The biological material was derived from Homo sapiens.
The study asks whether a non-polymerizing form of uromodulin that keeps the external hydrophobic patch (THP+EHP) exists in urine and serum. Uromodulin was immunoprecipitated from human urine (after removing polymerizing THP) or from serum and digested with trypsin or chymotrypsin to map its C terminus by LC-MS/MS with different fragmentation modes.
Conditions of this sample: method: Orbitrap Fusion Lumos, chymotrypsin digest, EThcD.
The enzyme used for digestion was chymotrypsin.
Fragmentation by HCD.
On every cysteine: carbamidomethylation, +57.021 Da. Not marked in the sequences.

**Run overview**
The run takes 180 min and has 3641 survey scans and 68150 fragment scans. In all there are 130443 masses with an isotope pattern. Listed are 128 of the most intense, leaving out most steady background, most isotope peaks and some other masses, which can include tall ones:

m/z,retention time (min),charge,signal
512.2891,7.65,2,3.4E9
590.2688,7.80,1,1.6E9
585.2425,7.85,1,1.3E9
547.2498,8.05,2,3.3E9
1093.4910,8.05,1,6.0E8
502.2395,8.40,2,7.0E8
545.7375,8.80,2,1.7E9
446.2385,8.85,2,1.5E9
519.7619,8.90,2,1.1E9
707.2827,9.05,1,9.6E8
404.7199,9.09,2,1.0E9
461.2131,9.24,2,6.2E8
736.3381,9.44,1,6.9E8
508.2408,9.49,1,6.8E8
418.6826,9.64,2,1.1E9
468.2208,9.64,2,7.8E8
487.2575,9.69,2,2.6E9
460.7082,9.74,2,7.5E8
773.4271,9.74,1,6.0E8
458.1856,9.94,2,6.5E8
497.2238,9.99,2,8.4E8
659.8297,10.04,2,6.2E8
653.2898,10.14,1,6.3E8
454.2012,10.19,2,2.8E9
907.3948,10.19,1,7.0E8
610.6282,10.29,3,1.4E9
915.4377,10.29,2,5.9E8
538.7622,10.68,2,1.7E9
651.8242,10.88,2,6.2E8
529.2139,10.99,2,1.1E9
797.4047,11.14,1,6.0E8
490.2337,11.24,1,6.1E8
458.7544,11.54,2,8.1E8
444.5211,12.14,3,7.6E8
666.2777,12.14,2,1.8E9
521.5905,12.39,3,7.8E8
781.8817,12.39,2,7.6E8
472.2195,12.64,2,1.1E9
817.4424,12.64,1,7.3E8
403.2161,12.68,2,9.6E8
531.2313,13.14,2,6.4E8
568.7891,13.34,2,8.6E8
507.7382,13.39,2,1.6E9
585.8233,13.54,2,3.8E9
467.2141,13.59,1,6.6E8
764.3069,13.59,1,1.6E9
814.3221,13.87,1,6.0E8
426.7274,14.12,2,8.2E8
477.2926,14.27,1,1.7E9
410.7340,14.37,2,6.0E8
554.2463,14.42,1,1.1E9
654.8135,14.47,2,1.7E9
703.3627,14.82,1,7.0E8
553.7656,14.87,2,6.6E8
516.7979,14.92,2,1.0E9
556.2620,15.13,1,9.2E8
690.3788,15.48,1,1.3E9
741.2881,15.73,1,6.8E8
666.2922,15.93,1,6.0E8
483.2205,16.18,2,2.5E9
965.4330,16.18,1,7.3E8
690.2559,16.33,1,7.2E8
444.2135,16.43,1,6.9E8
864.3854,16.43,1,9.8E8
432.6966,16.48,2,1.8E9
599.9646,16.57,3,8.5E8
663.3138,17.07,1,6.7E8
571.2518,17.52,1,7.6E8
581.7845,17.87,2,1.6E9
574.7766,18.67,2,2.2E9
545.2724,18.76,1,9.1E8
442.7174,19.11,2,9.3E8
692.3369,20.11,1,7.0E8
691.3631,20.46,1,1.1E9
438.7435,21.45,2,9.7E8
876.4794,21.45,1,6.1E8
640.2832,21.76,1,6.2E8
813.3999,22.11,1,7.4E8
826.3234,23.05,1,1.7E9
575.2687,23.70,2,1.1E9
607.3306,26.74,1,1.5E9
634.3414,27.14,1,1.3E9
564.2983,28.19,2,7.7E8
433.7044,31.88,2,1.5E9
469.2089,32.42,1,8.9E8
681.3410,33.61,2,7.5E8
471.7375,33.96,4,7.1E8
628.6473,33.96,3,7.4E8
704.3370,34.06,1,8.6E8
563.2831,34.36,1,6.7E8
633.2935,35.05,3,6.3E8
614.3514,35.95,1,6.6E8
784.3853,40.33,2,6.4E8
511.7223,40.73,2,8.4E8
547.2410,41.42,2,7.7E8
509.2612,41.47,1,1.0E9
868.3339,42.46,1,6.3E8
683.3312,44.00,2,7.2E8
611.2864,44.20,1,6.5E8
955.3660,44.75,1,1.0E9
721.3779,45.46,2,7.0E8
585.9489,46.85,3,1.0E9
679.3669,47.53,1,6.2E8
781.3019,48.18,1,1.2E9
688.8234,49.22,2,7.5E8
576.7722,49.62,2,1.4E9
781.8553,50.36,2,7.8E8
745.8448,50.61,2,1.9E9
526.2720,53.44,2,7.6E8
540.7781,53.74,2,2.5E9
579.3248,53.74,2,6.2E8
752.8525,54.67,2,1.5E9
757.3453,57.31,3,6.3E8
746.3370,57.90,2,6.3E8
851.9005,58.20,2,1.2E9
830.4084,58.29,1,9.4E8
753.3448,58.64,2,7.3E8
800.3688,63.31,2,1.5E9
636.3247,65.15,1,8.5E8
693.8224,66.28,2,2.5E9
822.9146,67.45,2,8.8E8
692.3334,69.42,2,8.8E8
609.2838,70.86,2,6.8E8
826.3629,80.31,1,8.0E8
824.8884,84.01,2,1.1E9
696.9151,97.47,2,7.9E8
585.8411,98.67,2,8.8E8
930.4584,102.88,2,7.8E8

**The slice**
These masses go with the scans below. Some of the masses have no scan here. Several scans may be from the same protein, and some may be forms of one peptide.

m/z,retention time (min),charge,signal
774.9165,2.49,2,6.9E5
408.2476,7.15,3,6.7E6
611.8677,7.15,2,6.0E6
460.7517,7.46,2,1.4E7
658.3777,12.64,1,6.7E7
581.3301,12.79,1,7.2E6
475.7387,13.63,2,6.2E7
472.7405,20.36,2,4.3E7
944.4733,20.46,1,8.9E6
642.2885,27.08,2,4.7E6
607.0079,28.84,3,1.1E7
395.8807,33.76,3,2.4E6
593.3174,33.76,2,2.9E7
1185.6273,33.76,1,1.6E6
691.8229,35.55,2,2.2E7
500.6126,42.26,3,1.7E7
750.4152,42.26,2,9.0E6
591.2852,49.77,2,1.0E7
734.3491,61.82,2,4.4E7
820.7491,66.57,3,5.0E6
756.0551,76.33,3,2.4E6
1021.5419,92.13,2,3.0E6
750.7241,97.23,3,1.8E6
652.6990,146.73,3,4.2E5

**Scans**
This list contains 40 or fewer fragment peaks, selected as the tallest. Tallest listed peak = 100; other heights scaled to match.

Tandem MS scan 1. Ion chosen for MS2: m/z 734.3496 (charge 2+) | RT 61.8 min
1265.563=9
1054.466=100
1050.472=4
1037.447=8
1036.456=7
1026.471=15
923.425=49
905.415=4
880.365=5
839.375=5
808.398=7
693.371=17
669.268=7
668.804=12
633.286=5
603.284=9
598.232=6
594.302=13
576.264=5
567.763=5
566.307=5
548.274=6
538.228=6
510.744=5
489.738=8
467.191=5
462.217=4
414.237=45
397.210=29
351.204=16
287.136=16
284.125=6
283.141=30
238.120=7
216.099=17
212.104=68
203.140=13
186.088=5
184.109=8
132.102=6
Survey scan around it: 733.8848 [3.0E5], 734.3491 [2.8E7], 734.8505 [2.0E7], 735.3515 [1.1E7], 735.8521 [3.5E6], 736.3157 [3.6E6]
Best candidate: TNAVAHVDDMPNAL
Estimated probability: 0.99
Ions assigned: 132.102 = y1, 184.109 = int(PN-CO), 186.088 = int(NA), 203.140 = y2, 212.104 = int(PN), 216.099 = b2, 283.141 = int(PNA), 287.136 = b3, 397.210 = y4-NH3, 414.237 = y4, 462.217 = b9++, 467.191 = int(HVDD), 566.307 = a6, 576.264 = b11++, 594.302 = b6, 633.286 = b12++, 668.804 = b13++, 693.371 = b7, 808.398 = b8, 905.415 = b9-H2O, 923.425 = b9, 1026.471 = a10, 1036.456 = b10-H2O, 1037.447 = b10-NH3, 1054.466 = b10, 1265.563 = b12

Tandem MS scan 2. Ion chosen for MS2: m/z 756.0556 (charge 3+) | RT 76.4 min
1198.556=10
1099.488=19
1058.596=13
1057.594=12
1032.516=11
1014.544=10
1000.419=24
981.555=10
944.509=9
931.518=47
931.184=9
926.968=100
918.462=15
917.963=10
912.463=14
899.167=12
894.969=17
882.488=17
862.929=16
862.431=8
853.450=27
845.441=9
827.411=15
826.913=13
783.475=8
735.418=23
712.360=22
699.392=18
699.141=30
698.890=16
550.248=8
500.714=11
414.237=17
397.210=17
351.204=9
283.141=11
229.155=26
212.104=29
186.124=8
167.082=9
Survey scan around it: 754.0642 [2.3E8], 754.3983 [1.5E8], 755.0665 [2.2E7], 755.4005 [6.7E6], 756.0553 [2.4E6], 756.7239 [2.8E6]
Best candidate: GKKVADALTNAVAHVDDM[Oxidation]PNAL
Estimated probability: 0.60
Ions assigned: 186.124 = b2, 283.141 = int(PNA), 397.210 = y4-NH3, 414.237 = y4, 783.475 = b8, 853.450 = b17++, 917.963 = b18-H2O++, 918.462 = b18-NH3++, 926.968 = b18++, 1032.516 = b20++

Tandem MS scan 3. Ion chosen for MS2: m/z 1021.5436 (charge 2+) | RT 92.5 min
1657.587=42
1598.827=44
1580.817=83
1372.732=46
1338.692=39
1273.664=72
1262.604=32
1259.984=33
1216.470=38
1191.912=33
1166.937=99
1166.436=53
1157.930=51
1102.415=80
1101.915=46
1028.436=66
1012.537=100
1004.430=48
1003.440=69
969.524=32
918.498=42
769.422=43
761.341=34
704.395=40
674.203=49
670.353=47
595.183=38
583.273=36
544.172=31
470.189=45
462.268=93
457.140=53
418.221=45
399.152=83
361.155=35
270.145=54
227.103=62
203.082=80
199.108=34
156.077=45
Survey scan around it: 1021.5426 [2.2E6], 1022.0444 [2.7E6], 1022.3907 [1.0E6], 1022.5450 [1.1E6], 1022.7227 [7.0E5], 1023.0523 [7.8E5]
Best candidate: none found

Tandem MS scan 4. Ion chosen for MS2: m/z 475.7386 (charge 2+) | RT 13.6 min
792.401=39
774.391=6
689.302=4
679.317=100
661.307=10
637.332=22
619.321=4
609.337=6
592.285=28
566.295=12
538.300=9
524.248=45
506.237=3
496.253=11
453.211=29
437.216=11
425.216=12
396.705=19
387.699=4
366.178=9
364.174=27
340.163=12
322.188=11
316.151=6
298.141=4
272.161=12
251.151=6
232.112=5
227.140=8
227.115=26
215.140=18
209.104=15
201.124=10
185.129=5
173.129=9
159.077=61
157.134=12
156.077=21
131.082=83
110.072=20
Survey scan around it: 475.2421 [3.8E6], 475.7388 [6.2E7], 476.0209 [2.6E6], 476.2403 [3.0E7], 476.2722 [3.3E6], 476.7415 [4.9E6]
Best candidate: SALSDLHAH
Estimated probability: 0.99
Ions assigned: 110.072 = immonium H, 131.082 = a2, 156.077 = y1, 157.134 = int(AL-CO), 159.077 = b2, 173.129 = int(LS-CO), 185.129 = int(AL), 201.124 = int(LS), 209.104 = y2-H2O, 227.115 = y2, 251.151 = int(LH), 272.161 = b3, 298.141 = int(LSD-H2O), 316.151 = int(LSD), 322.188 = int(LHA), 340.163 = y6++, 364.174 = y3, 366.178 = int(DLH), 387.699 = y7-H2O++, 396.705 = y7++, 437.216 = int(DLHA), 453.211 = int(SDLH), 592.285 = y5, 661.307 = y6-H2O, 679.317 = y6, 774.391 = y7-H2O, 792.401 = y7

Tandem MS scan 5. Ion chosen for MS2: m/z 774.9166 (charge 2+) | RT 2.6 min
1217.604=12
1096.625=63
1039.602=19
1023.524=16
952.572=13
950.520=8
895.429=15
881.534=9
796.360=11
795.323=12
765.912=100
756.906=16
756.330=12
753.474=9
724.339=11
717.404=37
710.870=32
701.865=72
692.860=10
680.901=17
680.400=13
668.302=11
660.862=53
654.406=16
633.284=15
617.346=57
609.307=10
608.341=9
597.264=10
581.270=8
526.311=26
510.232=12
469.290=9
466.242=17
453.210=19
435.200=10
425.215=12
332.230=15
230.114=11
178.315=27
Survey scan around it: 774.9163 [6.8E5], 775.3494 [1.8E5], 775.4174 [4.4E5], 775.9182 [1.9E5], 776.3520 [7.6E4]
Best candidate: DLSHGSAQVKGHGKK
Estimated probability: 0.99
Ions assigned: 332.230 = y3, 425.215 = a4, 435.200 = b4-H2O, 453.210 = b4, 469.290 = y4, 510.232 = b5, 526.311 = y5, 597.264 = b6, 608.341 = y12-H2O++, 609.307 = b12++, 617.346 = y12++, 654.406 = y6, 660.862 = y13++, 668.302 = b7, 692.860 = b14-H2O++, 701.865 = b14++, 717.404 = y14++, 753.474 = y7, 765.912 = precursor-H2O++, 796.360 = b8, 881.534 = y8, 895.429 = b9, 952.572 = y9, 1023.524 = b10, 1039.602 = y10, 1096.625 = y11, 1217.604 = b12

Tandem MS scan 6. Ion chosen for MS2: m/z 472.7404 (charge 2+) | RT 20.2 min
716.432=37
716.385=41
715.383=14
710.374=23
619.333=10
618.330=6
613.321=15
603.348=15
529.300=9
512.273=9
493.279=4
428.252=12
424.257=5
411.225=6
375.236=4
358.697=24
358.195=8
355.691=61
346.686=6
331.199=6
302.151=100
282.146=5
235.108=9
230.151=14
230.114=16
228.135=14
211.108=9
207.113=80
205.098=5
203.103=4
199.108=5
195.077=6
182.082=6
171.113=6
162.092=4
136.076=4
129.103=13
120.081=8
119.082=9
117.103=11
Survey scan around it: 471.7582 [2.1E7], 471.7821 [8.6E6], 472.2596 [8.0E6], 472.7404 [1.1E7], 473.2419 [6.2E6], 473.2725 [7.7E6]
Best candidate: SFPTTKTY
Estimated probability: 0.90
Ions assigned: 120.081 = immonium F, 136.076 = immonium Y, 182.082 = y1, 207.113 = a2, 235.108 = b2, 331.199 = int(TTK), 346.686 = y6-H2O++, 355.691 = y6++, 411.225 = y3, 428.252 = int(PTTK), 512.273 = y4, 529.300 = int(PTTKT), 613.321 = y5, 710.374 = y6

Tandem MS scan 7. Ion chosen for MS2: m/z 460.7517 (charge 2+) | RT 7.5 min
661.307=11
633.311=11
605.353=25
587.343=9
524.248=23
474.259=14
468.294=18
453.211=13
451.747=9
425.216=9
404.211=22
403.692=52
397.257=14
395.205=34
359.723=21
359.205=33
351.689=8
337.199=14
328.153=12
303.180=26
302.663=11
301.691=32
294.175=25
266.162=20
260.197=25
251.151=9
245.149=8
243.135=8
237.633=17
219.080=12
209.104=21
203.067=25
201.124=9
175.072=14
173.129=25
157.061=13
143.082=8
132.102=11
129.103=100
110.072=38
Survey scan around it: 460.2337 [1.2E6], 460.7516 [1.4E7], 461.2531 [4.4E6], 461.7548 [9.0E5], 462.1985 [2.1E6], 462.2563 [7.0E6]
Best candidate: SDLHAHKL
Estimated probability: 0.99
Ions assigned: 110.072 = immonium H, 132.102 = y1, 175.072 = a2, 203.067 = b2, 260.197 = y2, 303.180 = y5++, 337.199 = int(AHK), 359.723 = y6++, 395.205 = b7++, 397.257 = y3, 425.216 = a4, 451.747 = precursor-H2O++, 453.211 = b4, 468.294 = y4, 474.259 = int(HAHK), 524.248 = b5, 605.353 = y5, 633.311 = a6, 661.307 = b6

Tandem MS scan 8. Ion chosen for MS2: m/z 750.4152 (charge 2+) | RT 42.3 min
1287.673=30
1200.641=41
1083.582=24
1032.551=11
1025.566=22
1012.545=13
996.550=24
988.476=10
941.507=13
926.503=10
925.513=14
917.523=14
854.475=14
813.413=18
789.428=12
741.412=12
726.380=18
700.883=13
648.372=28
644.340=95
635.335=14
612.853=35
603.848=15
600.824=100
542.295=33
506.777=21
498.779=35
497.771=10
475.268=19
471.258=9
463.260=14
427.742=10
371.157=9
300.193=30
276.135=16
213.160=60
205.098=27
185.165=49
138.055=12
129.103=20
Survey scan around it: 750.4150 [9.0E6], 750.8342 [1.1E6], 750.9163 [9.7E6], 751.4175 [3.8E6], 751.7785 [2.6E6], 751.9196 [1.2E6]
Best candidate: VLSPADKTNVKAAW
Estimated probability: 0.99
Ions assigned: 185.165 = a2, 205.098 = y1, 213.160 = b2, 276.135 = y2, 300.193 = b3, 371.157 = int(SPAD), 475.268 = y4, 600.824 = y11++, 603.848 = b12-H2O++, 612.853 = b12++, 635.335 = y12-H2O++, 644.340 = y12++, 648.372 = b13++, 700.883 = y13++, 741.412 = precursor-H2O++, 789.428 = y7, 917.523 = y8, 926.503 = b9, 1025.566 = b10, 1032.551 = y9, 1200.641 = y11, 1287.673 = y12

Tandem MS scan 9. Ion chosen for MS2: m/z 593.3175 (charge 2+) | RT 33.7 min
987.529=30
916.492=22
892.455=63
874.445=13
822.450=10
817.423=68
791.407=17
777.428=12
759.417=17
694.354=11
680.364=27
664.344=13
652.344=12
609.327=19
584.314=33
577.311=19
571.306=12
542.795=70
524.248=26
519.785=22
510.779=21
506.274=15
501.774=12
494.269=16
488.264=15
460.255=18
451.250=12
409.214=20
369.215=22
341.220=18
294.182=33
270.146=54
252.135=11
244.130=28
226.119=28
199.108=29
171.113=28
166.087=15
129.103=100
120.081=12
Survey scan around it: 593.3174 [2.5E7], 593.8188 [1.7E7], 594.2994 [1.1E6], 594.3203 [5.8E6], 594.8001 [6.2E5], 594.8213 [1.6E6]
Best candidate: TPAVHASLDKF
Estimated probability: 0.99
Ions assigned: 120.081 = immonium F, 166.087 = y1, 171.113 = a2, 199.108 = b2, 244.130 = int(DK), 252.135 = b3-H2O, 270.146 = b3, 294.182 = y2, 341.220 = a4, 369.215 = b4, 409.214 = y3, 488.264 = b5-H2O, 494.269 = y9++, 501.774 = b10-H2O++, 506.274 = b5, 510.779 = b10++, 542.795 = y10++, 577.311 = b6, 584.314 = precursor-H2O++, 609.327 = y5, 664.344 = b7, 680.364 = y6, 759.417 = b8-H2O, 777.428 = b8, 817.423 = y7, 874.445 = b9-H2O, 892.455 = b9, 916.492 = y8, 987.529 = y9

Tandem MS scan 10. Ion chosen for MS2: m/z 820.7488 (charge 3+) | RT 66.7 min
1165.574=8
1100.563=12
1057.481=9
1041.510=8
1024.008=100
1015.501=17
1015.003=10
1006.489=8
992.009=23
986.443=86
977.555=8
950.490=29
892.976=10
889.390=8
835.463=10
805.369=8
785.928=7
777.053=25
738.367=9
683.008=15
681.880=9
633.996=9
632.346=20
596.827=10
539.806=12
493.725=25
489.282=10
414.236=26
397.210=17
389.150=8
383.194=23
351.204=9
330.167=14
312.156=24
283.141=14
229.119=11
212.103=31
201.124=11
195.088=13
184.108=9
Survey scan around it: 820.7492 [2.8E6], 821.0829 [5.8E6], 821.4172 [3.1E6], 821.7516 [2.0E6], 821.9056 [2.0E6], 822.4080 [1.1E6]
Best candidate: GHGKKVADALTNAVAHVDDM[Oxidation]PNAL
Estimated probability: 0.90
Ions assigned: 184.108 = int(PN-CO), 195.088 = b2, 212.103 = int(PN), 283.141 = int(PNA), 397.210 = y4-NH3, 414.236 = y4, 489.282 = b10++, 539.806 = b11++, 596.827 = b12++, 632.346 = b13++, 681.880 = b14++, 785.928 = b16++, 835.463 = b17++, 892.976 = b18++, 950.490 = b19++, 977.555 = b10, 1015.003 = b20-H2O++, 1015.501 = b20-NH3++, 1024.008 = b20++

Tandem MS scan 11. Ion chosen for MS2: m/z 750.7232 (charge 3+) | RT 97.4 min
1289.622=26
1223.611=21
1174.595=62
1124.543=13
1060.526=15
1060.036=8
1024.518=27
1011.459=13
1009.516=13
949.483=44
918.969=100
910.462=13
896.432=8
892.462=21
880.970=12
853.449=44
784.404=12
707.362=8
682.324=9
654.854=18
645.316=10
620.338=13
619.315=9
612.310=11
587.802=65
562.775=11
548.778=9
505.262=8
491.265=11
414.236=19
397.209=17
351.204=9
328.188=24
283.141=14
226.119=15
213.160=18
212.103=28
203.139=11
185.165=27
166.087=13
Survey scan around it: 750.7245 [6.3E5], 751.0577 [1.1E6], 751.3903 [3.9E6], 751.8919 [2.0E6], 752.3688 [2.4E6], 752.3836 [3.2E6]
Against scan 1, this peptide measures about 782.46 Da heavier. The peaks in common include scan 1's y2 and y4. Shifted by that mass, divided by the ion's charge: that scan's b9++ to 853.449 (b17++ here), b12++ to 1024.518 (b20++ here), b13++ to 1060.036 (b21++ here).
Best candidate: GKKVADALTNAVAHVDDMPNAL
Estimated probability: 0.60
Ions assigned: 203.139 = y2, 283.141 = int(PNA), 397.209 = y4-NH3, 414.236 = y4, 853.449 = b17++, 910.462 = b18-NH3++, 918.969 = b18++, 1011.459 = y9, 1024.518 = b20++, 1060.036 = b21++

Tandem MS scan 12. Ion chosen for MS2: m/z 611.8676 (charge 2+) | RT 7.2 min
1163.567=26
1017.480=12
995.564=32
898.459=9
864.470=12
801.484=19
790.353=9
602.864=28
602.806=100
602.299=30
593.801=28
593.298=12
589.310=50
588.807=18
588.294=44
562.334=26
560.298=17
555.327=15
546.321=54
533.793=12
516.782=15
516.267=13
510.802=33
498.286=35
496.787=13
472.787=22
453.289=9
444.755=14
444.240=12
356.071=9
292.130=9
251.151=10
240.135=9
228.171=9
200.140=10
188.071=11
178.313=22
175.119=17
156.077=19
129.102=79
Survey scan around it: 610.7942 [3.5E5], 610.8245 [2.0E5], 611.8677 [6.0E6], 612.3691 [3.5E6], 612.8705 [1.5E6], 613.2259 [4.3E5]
Best candidate: VKGHGKKVADAL
Estimated probability: 0.99
Ions assigned: 228.171 = b2, 453.289 = b9++, 498.286 = y10++, 510.802 = b10++, 546.321 = b11++, 562.334 = y11++, 602.864 = precursor-H2O++, 801.484 = y8, 995.564 = y10

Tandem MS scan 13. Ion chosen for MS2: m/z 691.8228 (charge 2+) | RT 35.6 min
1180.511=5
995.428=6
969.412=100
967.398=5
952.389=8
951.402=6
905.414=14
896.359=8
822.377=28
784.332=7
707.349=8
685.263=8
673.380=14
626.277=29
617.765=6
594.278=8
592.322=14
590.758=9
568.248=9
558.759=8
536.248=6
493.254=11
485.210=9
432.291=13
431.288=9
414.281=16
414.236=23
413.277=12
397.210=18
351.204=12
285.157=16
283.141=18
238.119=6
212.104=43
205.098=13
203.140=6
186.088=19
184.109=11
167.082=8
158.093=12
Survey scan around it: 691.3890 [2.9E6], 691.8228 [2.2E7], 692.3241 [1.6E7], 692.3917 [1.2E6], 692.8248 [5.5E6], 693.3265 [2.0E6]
Compared with scan 1, the neutral mass is about 85.05 Da lighter. The peaks in common include that scan's y2 and y4. Moved by the same mass, divided by the ion's charge: that scan's b10 to 969.412 (b9 here), b12 to 1180.511 (b11 here), b12++ to 590.758 (b11++ here), b13++ to 626.277 (b12++ here).
Best candidate: NAVAHVDDM[Oxidation]PNAL
Estimated probability: 0.99
Ions assigned: 158.093 = a2, 184.109 = int(PN-CO), 186.088 = b2, 203.140 = y2, 212.104 = int(PN), 283.141 = int(PNA), 285.157 = b3, 397.210 = y4-NH3, 414.236 = y4, 485.210 = b9++, 493.254 = b5, 590.758 = b11++, 592.322 = b6, 617.765 = b12-NH3++, 626.277 = b12++, 707.349 = b7, 822.377 = b8, 905.414 = b9-CH4SO, 951.402 = b9-H2O, 952.389 = b9-NH3, 969.412 = b9, 1180.511 = b11

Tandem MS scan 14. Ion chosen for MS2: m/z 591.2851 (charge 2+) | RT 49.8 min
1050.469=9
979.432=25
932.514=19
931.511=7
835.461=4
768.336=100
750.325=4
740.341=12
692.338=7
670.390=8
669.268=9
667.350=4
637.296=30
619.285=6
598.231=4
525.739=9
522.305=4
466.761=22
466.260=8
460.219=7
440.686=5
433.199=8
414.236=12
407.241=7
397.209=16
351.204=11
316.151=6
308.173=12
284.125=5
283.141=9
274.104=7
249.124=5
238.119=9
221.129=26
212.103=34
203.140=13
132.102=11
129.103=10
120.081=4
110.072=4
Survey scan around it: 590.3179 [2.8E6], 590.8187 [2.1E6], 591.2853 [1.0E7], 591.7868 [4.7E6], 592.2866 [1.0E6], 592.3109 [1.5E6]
Compared with scan 1, this peptide measures about 286.13 Da lighter. Shared peaks include scan 1's y1, y2 and y4. Shifted by that mass, divided by the ion's charge: that scan's b6 to 308.173 (b3 here), b7 to 407.241 (b4 here), b9 to 637.296 (b6 here), b10 to 768.336 (b7 here), b11++ to 433.199 (b8++ here).
Best candidate: VAHVDDMPNAL
Estimated probability: 0.99
Ions assigned: 110.072 = immonium H, 132.102 = y1, 203.140 = y2, 212.103 = int(PN), 283.141 = int(PNA), 308.173 = b3, 397.209 = y4-NH3, 407.241 = b4, 414.236 = y4, 433.199 = b8++, 525.739 = b10++, 619.285 = b6-H2O, 637.296 = b6, 740.341 = a7, 750.325 = b7-H2O, 768.336 = b7, 979.432 = b9, 1050.469 = b10

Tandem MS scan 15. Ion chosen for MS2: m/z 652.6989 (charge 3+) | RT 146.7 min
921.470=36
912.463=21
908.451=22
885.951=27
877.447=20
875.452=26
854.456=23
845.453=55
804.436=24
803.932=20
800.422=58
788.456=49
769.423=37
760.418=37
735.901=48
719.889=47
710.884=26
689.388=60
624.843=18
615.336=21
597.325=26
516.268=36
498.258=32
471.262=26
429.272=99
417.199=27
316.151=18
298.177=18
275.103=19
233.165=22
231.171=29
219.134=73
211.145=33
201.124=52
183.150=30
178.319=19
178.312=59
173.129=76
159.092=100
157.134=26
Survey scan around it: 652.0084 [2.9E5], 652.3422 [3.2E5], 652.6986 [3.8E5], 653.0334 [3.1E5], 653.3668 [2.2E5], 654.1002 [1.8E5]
Best candidate: TPAVHASLDKFLASVSTVL
Estimated probability: 0.60
Ions assigned: 231.171 = y2, 710.884 = b14-H2O++, 719.889 = b14++, 760.418 = b15-H2O++, 769.423 = b15++, 803.932 = b16-H2O++, 804.436 = b16-NH3++, 854.456 = b17-H2O++

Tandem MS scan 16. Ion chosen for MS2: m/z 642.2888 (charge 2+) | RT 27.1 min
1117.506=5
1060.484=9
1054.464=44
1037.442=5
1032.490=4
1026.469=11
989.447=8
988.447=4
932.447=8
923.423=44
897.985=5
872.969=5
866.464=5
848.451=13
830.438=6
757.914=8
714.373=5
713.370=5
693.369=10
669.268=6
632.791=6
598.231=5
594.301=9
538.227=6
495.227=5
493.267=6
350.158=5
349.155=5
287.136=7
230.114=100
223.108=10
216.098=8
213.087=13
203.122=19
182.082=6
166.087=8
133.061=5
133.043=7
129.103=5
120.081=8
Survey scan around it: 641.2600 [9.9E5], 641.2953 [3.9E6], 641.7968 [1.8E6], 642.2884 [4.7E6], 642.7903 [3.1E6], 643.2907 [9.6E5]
Against scan 1, this peptide measures about 184.12 Da lighter. The peaks in common include that scan's b2, b3, b6, b7, b9 and b10. Moved by the same mass: scan 1's y4 to 230.114 (y2 here).
Best candidate: TNAVAHVDDMPN
Estimated probability: 0.99
Ions assigned: 133.061 = y1, 213.087 = y2-NH3, 216.098 = b2, 230.114 = y2, 287.136 = b3, 594.301 = b6, 693.369 = b7, 923.423 = b9, 1026.469 = a10, 1037.442 = b10-NH3, 1054.464 = b10

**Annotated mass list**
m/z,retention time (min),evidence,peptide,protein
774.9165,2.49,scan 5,DLSHGSAQVKGHGKK,HBA1 (or a close relative)
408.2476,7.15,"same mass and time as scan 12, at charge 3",VKGHGKKVADAL,HBA1 (or a close relative)
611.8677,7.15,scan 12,VKGHGKKVADAL,HBA1 (or a close relative)
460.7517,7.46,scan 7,SDLHAHKL,HBA1 (or a close relative)
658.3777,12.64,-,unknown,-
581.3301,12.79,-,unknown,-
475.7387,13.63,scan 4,SALSDLHAH,HBA1 (or a close relative)
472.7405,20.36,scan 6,SFPTTKTY,HBA1 (or a close relative)
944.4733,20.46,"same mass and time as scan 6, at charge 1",SFPTTKTY,HBA1 (or a close relative)
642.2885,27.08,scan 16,TNAVAHVDDMPN,HBA1 (or a close relative)
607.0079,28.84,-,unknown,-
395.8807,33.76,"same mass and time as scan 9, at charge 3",TPAVHASLDKF,HBA1 (or a close relative)
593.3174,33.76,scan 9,TPAVHASLDKF,HBA1 (or a close relative)
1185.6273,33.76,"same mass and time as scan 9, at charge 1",TPAVHASLDKF,HBA1 (or a close relative)
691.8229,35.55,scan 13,NAVAHVDDM[Oxidation]PNAL,HBA1 (or a close relative)
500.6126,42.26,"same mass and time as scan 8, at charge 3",VLSPADKTNVKAAW,HBA1 (or a close relative)
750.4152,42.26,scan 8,VLSPADKTNVKAAW,HBA1 (or a close relative)
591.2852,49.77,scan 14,VAHVDDMPNAL,HBA1 (or a close relative)
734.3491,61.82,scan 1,TNAVAHVDDMPNAL,HBA1 (or a close relative)
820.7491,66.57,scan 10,GHGKKVADALTNAVAHVDDM[Oxidation]PNAL,HBA1 (or a close relative)
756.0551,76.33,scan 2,GKKVADALTNAVAHVDDM[Oxidation]PNAL (uncertain),"HBA1 (or a close relative), if the peptide is right"
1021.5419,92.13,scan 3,unknown,-
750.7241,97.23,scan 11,GKKVADALTNAVAHVDDMPNAL (uncertain),"HBA1 (or a close relative), if the peptide is right"
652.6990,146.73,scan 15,TPAVHASLDKFLASVSTVL (uncertain),"HBA1 (or a close relative), if the peptide is right"

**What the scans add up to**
- Scans 1, 4, 5, 6, 7, 8, 9, 10, 12, 13, 14 and 16: 12 peptides of Hemoglobin subunit alpha (HBA1, P69905). These scans cover residues 2-15, 36-43, 48-92 and 119-129 of its 142 residues. Scans 2, 11 and 15 may belong here too.